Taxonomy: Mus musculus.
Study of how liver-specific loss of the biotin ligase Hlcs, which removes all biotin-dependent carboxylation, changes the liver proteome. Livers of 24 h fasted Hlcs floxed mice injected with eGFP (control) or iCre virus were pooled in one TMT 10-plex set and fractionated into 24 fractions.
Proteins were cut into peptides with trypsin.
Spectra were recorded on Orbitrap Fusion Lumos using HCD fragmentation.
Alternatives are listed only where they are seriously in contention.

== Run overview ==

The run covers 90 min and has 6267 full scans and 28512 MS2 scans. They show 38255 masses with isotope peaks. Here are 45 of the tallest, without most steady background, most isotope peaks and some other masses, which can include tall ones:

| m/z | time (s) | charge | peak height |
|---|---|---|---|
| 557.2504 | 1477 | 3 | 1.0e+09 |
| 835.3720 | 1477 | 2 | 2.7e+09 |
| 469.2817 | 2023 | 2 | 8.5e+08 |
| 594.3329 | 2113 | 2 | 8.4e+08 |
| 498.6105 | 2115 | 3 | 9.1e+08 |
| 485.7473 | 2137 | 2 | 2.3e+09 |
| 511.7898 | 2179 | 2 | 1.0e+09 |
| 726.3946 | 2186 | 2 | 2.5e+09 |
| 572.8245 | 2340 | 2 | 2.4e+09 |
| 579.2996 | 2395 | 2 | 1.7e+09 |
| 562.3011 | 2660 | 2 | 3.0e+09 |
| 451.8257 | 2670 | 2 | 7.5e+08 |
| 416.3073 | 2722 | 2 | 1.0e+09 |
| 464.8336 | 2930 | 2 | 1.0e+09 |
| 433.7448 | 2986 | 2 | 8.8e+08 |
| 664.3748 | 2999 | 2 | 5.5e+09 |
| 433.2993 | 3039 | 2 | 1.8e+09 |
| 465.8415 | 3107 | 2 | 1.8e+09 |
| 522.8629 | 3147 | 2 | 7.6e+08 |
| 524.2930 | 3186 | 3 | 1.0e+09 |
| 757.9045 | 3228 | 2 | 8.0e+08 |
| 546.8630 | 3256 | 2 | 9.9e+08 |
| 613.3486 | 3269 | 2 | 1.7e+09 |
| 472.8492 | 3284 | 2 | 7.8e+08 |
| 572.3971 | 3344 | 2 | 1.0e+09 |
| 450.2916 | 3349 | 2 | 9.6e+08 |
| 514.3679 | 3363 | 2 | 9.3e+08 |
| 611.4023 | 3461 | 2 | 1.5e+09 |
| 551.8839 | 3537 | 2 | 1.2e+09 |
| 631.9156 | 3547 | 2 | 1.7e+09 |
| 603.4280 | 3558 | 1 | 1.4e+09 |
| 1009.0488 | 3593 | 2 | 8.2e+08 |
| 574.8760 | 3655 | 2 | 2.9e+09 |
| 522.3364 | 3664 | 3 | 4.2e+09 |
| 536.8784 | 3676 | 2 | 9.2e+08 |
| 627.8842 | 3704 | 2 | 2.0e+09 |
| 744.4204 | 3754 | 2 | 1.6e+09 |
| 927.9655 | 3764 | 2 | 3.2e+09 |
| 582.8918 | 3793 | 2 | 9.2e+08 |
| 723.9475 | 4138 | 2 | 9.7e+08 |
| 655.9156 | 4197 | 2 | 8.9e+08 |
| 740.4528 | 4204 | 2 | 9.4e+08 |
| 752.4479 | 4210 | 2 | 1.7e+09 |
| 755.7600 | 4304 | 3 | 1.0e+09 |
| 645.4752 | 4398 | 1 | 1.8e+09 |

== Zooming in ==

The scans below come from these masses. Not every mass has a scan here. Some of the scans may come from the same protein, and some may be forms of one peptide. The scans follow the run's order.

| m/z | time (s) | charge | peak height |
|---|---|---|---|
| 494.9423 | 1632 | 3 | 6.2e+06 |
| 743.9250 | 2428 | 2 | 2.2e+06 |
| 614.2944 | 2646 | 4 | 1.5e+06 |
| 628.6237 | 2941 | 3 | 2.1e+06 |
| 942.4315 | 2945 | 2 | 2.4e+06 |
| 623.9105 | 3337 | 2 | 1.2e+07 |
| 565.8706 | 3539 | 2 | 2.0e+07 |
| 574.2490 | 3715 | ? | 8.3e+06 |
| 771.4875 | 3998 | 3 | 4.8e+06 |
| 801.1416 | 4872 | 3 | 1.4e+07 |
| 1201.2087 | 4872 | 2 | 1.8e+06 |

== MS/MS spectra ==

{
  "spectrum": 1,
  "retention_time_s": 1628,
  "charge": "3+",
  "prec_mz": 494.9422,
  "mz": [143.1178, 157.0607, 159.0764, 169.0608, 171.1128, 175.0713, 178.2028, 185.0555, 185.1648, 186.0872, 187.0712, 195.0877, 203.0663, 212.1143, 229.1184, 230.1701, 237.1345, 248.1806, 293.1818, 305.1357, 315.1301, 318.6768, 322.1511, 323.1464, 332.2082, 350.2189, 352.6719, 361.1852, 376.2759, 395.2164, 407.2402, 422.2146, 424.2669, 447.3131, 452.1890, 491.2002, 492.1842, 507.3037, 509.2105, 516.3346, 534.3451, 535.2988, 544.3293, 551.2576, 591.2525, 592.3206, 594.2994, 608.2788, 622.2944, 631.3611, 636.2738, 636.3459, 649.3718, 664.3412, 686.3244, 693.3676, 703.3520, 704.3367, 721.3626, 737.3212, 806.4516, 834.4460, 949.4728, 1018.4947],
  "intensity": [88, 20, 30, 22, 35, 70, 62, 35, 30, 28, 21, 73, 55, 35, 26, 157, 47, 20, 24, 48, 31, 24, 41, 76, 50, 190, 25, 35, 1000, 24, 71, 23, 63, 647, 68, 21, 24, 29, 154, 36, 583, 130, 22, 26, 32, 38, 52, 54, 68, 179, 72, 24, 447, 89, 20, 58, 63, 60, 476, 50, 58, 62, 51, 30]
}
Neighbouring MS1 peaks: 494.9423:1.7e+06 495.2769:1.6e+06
Top hit: LVHGQEGLDSAK[TMT6plex]
Match confidence: almost certain, 99%
Ions assigned: {"y1+": 376.28, "y2+": 447.31, "y3+": 534.35, "y4+": 649.37, "b3+": 350.22, "b4+": 407.24, "b5+": 535.30, "b6+": 664.34, "b7+": 721.36, "b7++": 361.19, "b8+": 834.45, "b9+": 949.47, "y3-H2O+": 516.33, "y4-H2O+": 631.36, "b3-H2O+": 332.21, "b7-H2O+": 703.35, "b7-NH3+": 704.34, "b7-NH3++": 352.67, "b10-H2O+": 1018.49, "a2+": 185.16, "a5+": 507.30, "a6+": 636.35, "a7+": 693.37, "a8+": 806.45, "internal-GL-CO": 143.12, "internal-SA": 159.08, "internal-EG-H2O": 169.06, "internal-GL": 171.11, "internal-DS-CO": 175.07, "internal-DS-H2O": 185.06, "internal-GQ": 186.09, "internal-EG": 187.07, "internal-HG": 195.09, "internal-DS": 203.07, "internal-LD": 229.12, "internal-VH": 237.13, "internal-GQE": 315.13, "internal-HGQ": 323.15, "internal-VHGQ": 422.21, "internal-HGQE": 452.19, "tag ion": 230.17}

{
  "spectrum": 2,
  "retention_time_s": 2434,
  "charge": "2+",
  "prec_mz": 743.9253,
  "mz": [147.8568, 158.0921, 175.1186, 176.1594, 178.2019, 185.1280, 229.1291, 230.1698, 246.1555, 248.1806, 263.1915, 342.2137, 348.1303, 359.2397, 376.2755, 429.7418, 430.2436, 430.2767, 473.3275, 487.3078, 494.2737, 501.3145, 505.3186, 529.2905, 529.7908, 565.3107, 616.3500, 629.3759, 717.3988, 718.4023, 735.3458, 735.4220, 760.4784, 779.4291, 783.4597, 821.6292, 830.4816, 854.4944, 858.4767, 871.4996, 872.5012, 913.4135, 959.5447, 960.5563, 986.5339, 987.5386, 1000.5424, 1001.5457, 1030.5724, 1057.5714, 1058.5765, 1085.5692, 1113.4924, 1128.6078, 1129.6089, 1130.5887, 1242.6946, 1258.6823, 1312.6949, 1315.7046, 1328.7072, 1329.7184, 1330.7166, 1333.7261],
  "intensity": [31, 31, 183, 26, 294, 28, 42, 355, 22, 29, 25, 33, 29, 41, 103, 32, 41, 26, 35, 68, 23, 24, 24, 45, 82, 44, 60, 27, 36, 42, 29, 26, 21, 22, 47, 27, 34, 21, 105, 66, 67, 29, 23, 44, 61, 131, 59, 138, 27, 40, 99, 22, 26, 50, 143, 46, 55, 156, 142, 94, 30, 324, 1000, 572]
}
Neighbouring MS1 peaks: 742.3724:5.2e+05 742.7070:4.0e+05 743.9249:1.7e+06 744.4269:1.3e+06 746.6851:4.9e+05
Top hit: [TMT6plex]-KEEELQAALAR
Match confidence: more likely than not, 75%
Competing matches: K[TMT6plex]EEELQAALAR [less likely, 20%]
Ions assigned for the leading candidate: {"y1+": 175.12, "y2+": 246.16, "y3+": 359.24, "y4+": 430.28, "y5+": 501.31, "y6+": 629.38, "y8+": 871.50, "y9+": 1000.54, "b2+": 487.31, "b3+": 616.35, "b5+": 858.48, "b5++": 429.74, "b6+": 986.53, "b7+": 1057.57, "b7++": 529.29, "b8+": 1128.61, "y1-NH3+": 158.09, "y2-NH3+": 229.13, "y3-NH3+": 342.21, "a5+": 830.48, "tag ion": 230.17, "y8+ isotope": 872.50}

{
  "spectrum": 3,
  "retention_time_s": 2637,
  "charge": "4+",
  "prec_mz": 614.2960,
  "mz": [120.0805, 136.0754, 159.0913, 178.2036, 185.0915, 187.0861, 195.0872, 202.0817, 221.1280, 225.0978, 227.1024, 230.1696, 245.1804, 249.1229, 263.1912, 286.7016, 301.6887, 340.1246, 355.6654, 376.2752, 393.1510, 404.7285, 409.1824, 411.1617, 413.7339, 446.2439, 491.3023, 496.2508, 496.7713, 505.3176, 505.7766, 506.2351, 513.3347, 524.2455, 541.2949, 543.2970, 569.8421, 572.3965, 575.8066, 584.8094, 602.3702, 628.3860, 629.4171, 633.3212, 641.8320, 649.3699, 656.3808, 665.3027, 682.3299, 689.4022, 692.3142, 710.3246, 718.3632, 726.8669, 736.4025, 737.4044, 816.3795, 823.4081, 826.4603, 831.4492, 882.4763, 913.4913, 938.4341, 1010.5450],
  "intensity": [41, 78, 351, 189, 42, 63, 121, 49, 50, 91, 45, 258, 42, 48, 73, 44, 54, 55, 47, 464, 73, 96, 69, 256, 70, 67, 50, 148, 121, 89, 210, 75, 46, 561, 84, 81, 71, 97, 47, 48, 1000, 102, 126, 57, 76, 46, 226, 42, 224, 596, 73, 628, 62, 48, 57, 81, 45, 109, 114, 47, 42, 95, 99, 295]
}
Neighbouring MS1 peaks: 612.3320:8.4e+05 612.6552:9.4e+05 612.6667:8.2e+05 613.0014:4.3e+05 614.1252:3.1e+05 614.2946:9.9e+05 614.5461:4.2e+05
Top hit: HGTDLWIDSM[Oxidation]NSAPSHSPEK[TMT6plex]
Match confidence: almost certain, 99%
Ions assigned: {"y1+": 376.28, "y2+": 505.32, "y3+": 602.37, "y3++": 301.69, "y4+": 689.40, "y5+": 826.46, "y5++": 413.73, "y6+": 913.49, "y7+": 1010.55, "y7++": 505.78, "y8++": 541.29, "y9++": 584.81, "y10++": 641.83, "y13++": 816.38, "b2+": 195.09, "b4+": 411.16, "b5+": 524.25, "b6+": 710.32, "b6++": 355.67, "b7+": 823.41, "b8+": 938.43, "y5-H2O++": 404.73, "y7-H2O++": 496.77, "y9-H2O++": 575.81, "y10-NH3++": 633.32, "b4-H2O+": 393.15, "b5-H2O+": 506.24, "b6-H2O+": 692.31, "a5+": 496.25, "a6+": 682.33, "internal-PS": 185.09, "internal-NS": 202.08, "internal-SH": 225.10, "internal-PE": 227.10, "internal-PSHS": 409.18, "W immonium": 159.09, "tag ion": 230.17}

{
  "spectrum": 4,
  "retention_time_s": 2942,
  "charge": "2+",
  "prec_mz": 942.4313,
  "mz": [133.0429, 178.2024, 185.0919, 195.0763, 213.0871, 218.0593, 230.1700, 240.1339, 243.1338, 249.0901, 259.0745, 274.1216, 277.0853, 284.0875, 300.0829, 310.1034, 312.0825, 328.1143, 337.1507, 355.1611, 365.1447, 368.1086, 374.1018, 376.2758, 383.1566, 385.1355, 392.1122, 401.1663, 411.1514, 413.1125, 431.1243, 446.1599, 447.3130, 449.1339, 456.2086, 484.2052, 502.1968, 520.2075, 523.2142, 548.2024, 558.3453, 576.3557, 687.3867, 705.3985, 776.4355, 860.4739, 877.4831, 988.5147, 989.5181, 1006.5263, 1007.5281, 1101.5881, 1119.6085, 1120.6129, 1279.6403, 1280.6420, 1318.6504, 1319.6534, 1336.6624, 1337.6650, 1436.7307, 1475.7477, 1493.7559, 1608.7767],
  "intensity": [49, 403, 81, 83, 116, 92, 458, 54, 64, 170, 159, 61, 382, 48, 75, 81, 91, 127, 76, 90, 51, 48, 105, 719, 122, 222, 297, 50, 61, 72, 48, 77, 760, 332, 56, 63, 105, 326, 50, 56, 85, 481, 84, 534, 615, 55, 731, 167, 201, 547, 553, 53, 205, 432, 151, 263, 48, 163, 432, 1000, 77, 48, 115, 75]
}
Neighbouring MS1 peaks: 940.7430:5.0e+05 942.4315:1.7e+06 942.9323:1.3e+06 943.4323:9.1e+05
Top hit: M[Oxidation]EDGVGC[Carbamidomethyl]LETAEEAK[TMT6plex]
Match confidence: almost certain, 99%
Ions assigned: {"y1+": 376.28, "y2+": 447.31, "y3+": 576.36, "y4+": 705.40, "y5+": 776.44, "y6+": 877.48, "y7+": 1006.53, "y8+": 1119.61, "y9+": 1279.64, "y10+": 1336.66, "b2+": 277.09, "b3+": 392.11, "b4+": 449.13, "b5+": 548.20, "y3-H2O+": 558.35, "y4-H2O+": 687.39, "y7-H2O+": 988.51, "y10-H2O+": 1318.65, "b2-CH4SO+": 213.09, "b2-H2O+": 259.07, "b3-CH4SO+": 328.11, "b3-H2O+": 374.10, "b4-CH4SO+": 385.14, "b4-H2O+": 431.12, "b5-CH4SO+": 484.21, "a2+": 249.09, "a5+": 520.21, "internal-GC[Carbamidomethyl]": 218.06, "internal-LE": 243.13, "internal-C[Carbamidomethyl]L": 274.12, "internal-EDGV": 401.17, "C(cam) immonium": 133.04, "tag ion": 230.17, "y7-H2O+ isotope": 989.52, "y7+ isotope": 1007.53}

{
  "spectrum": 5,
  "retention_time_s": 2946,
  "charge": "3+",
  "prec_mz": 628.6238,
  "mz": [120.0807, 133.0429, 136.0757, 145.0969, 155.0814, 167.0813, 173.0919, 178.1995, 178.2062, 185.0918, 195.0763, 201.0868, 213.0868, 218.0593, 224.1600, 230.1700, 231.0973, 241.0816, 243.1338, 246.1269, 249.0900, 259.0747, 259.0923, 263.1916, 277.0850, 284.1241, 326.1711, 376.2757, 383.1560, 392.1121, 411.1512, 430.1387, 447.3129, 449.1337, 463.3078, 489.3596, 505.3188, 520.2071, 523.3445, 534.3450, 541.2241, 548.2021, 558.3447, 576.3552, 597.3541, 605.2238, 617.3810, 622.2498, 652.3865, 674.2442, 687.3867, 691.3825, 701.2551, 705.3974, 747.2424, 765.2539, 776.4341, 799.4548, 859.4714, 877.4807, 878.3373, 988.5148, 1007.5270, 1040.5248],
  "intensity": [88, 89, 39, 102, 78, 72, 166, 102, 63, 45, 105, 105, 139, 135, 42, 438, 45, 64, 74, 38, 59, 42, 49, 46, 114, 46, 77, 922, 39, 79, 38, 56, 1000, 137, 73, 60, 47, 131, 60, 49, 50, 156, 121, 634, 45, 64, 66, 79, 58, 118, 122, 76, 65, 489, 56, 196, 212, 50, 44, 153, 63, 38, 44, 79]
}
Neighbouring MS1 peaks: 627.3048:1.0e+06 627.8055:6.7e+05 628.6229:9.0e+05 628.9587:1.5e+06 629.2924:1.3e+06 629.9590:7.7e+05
Same neutral mass as scan 4, at another charge and at about the same time. Recurring here: scan 4's b4+, b5+, y1+, y2+, y3+, y4+, y5+ and y6+.
Top hit: M[Oxidation]EDGVGC[Carbamidomethyl]LETAEEAK[TMT6plex]
Match confidence: almost certain, 99%
Ions assigned: {"y1+": 376.28, "y2+": 447.31, "y2++": 224.16, "y3+": 576.36, "y4+": 705.40, "y5+": 776.43, "y6+": 877.48, "b2+": 277.09, "b3+": 392.11, "b4+": 449.13, "b5+": 548.20, "b6+": 605.22, "b7+": 765.25, "b8+": 878.34, "y3-H2O+": 558.34, "y4-H2O+": 687.39, "y6-H2O+": 859.47, "y7-H2O+": 988.51, "b2-CH4SO+": 213.09, "b2-H2O+": 259.07, "b6-CH4SO+": 541.22, "b7-CH4SO+": 701.26, "b7-H2O+": 747.24, "a2+": 249.09, "a5+": 520.21, "internal-TA-CO": 145.10, "internal-TA-H2O": 155.08, "internal-TA": 173.09, "internal-AE": 201.09, "internal-GC[Carbamidomethyl]": 218.06, "internal-ET": 231.10, "internal-EE-H2O": 241.08, "internal-LE": 243.13, "internal-EE": 259.09, "C(cam) immonium": 133.04, "tag ion": 230.17}

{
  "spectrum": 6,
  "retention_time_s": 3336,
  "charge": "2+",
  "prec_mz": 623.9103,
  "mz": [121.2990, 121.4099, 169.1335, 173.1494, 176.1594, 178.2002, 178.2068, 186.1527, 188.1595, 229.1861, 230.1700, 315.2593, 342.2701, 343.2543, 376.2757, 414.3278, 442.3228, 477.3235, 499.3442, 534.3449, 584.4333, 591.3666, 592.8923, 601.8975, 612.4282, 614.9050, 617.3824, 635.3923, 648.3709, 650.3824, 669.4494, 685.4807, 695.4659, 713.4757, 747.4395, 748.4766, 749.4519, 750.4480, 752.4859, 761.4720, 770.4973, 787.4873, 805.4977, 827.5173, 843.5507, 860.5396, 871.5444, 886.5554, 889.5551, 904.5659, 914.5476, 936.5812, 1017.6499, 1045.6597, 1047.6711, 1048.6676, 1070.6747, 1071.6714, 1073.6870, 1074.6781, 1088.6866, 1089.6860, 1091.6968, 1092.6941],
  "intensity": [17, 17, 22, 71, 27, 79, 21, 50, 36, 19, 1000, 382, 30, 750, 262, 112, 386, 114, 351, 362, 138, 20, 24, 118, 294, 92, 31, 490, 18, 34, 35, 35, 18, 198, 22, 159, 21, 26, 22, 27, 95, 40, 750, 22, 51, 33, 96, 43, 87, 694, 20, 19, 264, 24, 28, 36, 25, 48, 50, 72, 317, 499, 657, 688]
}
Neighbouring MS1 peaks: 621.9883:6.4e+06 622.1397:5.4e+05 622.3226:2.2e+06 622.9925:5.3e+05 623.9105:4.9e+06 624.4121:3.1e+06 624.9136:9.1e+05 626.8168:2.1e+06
Top hit: [TMT6plex]-LVGLTGTK[TMT6plex]
Match confidence: almost certain, 99%
Ions assigned: {"y1+": 376.28, "y2+": 477.32, "y3+": 534.34, "y4+": 635.39, "y5+": 748.48, "y6+": 805.50, "y7+": 904.57, "b1+": 343.25, "b2+": 442.32, "b3+": 499.34, "b4+": 612.43, "b5+": 713.48, "b6+": 770.50, "b7+": 871.54, "y4-H2O+": 617.38, "y6-H2O+": 787.49, "y7-H2O+": 886.56, "b5-H2O+": 695.47, "b6-H2O+": 752.49, "a1+": 315.26, "a2+": 414.33, "a4+": 584.43, "a5+": 685.48, "a7+": 843.55, "parent-H2O++": 614.91, "tag ion": 230.17}

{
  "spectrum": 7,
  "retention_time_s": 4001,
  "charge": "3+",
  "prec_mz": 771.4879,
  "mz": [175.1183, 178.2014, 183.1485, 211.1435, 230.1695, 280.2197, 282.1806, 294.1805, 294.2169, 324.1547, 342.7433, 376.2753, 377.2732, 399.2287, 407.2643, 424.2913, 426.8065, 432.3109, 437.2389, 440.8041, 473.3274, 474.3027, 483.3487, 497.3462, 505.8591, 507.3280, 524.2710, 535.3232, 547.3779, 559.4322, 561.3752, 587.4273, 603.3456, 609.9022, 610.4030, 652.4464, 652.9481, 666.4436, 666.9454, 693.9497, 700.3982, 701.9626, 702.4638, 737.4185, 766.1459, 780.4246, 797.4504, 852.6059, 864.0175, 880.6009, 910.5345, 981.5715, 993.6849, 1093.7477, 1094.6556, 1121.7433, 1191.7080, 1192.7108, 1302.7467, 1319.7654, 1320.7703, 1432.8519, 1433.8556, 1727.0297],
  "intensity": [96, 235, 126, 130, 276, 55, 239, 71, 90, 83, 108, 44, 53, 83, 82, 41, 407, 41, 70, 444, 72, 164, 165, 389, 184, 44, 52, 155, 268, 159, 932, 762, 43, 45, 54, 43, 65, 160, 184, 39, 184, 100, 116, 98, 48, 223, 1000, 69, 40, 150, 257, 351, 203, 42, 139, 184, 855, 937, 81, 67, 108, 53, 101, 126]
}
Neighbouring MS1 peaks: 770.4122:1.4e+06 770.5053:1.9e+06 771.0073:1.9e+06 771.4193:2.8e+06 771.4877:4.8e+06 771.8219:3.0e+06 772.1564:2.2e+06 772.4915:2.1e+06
Top hit: [TMT6plex]-K[TMT6plex]PPVLQPLALPPELSVR
Match confidence: almost certain, 99%
Ions assigned: {"y1+": 175.12, "y4+": 474.30, "y5+": 603.35, "y6+": 700.40, "y7+": 797.45, "y7++": 399.23, "y8+": 910.53, "y9+": 981.57, "y10+": 1094.66, "y11+": 1191.71, "y12+": 1319.77, "y13+": 1432.85, "b1+": 587.43, "b1++": 294.22, "b2++": 342.74, "b4+": 880.60, "b4++": 440.80, "b5+": 993.68, "b5++": 497.35, "b6+": 1121.74, "b6++": 561.38, "b7++": 609.90, "b8++": 666.44, "b9++": 701.96, "y7-NH3+": 780.42, "y12-NH3+": 1302.75, "a1+": 559.43, "a4+": 852.61, "a6+": 1093.75, "internal-PL-CO": 183.15, "internal-PL": 211.14, "internal-PLA": 282.18, "internal-PPV": 294.18, "internal-PPE": 324.15, "internal-PPVL": 407.26, "internal-LPPE": 437.24, "internal-PPELS": 524.27, "internal-PPVLQ": 535.32, "tag ion": 230.17, "b7++ isotope": 610.40, "b8++ isotope": 666.95, "b9++ isotope": 702.46, "y11+ isotope": 1192.71, "y12+ isotope": 1320.77}

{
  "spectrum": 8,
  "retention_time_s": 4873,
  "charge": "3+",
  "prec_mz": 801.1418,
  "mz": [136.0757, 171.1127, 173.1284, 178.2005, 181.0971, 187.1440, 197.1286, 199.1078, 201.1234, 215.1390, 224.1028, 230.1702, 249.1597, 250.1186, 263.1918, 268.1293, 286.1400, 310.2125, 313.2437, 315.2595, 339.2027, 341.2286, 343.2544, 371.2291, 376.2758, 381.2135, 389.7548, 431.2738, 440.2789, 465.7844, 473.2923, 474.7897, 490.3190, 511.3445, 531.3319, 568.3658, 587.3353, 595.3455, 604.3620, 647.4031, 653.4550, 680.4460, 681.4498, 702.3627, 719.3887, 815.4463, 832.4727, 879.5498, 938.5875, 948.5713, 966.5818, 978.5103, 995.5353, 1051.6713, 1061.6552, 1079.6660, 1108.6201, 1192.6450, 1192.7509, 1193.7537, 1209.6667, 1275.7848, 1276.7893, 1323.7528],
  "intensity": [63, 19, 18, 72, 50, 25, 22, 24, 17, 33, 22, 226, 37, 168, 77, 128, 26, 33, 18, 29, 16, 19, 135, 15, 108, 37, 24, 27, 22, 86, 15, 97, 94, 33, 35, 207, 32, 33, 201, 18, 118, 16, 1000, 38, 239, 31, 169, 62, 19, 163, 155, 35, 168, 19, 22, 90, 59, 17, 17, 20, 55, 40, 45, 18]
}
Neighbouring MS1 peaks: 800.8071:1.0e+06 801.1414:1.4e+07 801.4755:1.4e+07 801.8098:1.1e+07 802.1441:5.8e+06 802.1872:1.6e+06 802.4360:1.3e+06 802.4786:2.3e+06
Top hit: [TMT6plex]-LPAGLPTSLLTLYLDNNK[TMT6plex]
Match confidence: almost certain, 99%
Ions assigned: {"y1+": 376.28, "y2+": 490.32, "y3+": 604.36, "y4+": 719.39, "y5+": 832.47, "y6+": 995.54, "y7+": 1108.62, "y8+": 1209.67, "b1+": 343.25, "b3+": 511.34, "b4+": 568.37, "b5+": 681.45, "b7+": 879.55, "b8+": 966.58, "b9+": 1079.67, "b10+": 1192.75, "y2-NH3+": 473.29, "y3-NH3+": 587.34, "y4-NH3+": 702.36, "y5-NH3+": 815.45, "y6-NH3+": 978.51, "y8-NH3+": 1192.65, "b8-H2O+": 948.57, "b9-H2O+": 1061.66, "b11-H2O+": 1275.78, "a1+": 315.26, "a5+": 653.46, "a8+": 938.59, "a9+": 1051.67, "internal-GL": 171.11, "internal-SL-CO": 173.13, "internal-PT-H2O": 181.10, "internal-LT-CO": 187.14, "internal-LT-H2O": 197.13, "internal-PT": 199.11, "internal-SL": 201.12, "internal-LT": 215.14, "internal-PTS-H2O": 268.13, "internal-PTS": 286.14, "internal-PAGL": 339.20, "Y immonium": 136.08, "tag ion": 230.17, "b10+ isotope": 1193.75, "b11-H2O+ isotope": 1276.79}

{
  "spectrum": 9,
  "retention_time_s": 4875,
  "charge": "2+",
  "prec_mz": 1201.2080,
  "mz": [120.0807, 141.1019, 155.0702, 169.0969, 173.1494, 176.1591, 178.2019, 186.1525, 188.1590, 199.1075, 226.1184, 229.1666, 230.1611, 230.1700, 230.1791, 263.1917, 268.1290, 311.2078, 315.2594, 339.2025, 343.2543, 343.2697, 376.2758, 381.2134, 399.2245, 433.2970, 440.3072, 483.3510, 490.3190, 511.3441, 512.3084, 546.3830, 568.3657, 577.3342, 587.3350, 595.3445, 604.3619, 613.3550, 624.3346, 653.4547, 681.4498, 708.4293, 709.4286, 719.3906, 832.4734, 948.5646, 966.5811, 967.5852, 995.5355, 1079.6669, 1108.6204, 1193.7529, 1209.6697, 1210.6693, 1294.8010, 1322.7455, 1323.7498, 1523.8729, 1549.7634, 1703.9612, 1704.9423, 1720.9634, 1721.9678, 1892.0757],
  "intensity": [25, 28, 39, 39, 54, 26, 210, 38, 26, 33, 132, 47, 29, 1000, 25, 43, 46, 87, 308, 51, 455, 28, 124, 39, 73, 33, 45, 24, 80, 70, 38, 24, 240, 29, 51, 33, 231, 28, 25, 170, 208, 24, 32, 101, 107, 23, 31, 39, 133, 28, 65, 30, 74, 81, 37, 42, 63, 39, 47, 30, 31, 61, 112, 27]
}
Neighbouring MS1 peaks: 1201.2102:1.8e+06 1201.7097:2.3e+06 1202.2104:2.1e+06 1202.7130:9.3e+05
Same neutral mass as scan 8, in a different charge state and at about the same time. Shared peaks include scan 8's y1+, y2+, y3+, y4+, y5+, y6+, y7+ and y8+.
Top hit: [TMT6plex]-LPAGLPTSLLTLYLDNNK[TMT6plex]
Match confidence: almost certain, 99%
Ions assigned: {"y1+": 376.28, "y2+": 490.32, "y3+": 604.36, "y4+": 719.39, "y5+": 832.47, "y6+": 995.54, "y7+": 1108.62, "y8+": 1209.67, "y9+": 1322.75, "y13+": 1720.96, "b1+": 343.25, "b2+": 440.31, "b3+": 511.34, "b4+": 568.37, "b5+": 681.45, "b8+": 966.58, "b9+": 1079.67, "y3-NH3+": 587.34, "b8-H2O+": 948.56, "a1+": 315.26, "a3+": 483.35, "a5+": 653.45, "internal-PA-CO": 141.10, "internal-PA": 169.10, "internal-PT": 199.11, "internal-PAG": 226.12, "internal-PAGL": 339.20, "internal-LPTS": 399.22, "internal-PTSLL": 512.31, "internal-PTSLLT": 613.36, "tag ion": 230.17, "y8+ isotope": 1210.67, "y9+ isotope": 1323.75, "y13+ isotope": 1721.97}

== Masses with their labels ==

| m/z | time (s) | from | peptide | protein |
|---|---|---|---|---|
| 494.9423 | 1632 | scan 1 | LVHGQEGLDSAK[TMT6plex] | Yars2 |
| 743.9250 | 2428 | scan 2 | [TMT6plex]-KEEELQAALAR (site uncertain) | Myh9 (or a close relative) |
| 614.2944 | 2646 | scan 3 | HGTDLWIDSM[Oxidation]NSAPSHSPEK[TMT6plex] | Arfgap2 |
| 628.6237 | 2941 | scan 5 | M[Oxidation]EDGVGC[Carbamidomethyl]LETAEEAK[TMT6plex] | Myh9 |
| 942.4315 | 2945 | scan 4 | M[Oxidation]EDGVGC[Carbamidomethyl]LETAEEAK[TMT6plex] | Myh9 |
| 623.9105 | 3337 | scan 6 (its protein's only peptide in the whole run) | [TMT6plex]-LVGLTGTK[TMT6plex] | Sco1 (rests on one peptide) |
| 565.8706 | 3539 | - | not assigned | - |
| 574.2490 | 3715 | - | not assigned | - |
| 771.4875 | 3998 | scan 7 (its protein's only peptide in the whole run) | [TMT6plex]-K[TMT6plex]PPVLQPLALPPELSVR | Pfas (rests on one peptide) |
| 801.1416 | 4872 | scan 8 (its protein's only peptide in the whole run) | [TMT6plex]-LPAGLPTSLLTLYLDNNK[TMT6plex] | Lum (rests on one peptide) |
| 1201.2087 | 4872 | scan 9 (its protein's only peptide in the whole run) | [TMT6plex]-LPAGLPTSLLTLYLDNNK[TMT6plex] | Lum (rests on one peptide) |

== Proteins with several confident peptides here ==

- Scans 2, 4 and 5: 2 peptides of Myosin-9 (Myh9, Q8VDD5). These scans cover residues 1081-1091 and 1373-1387 of its 1960 residues. 1 of the peptides could also come from a close relative.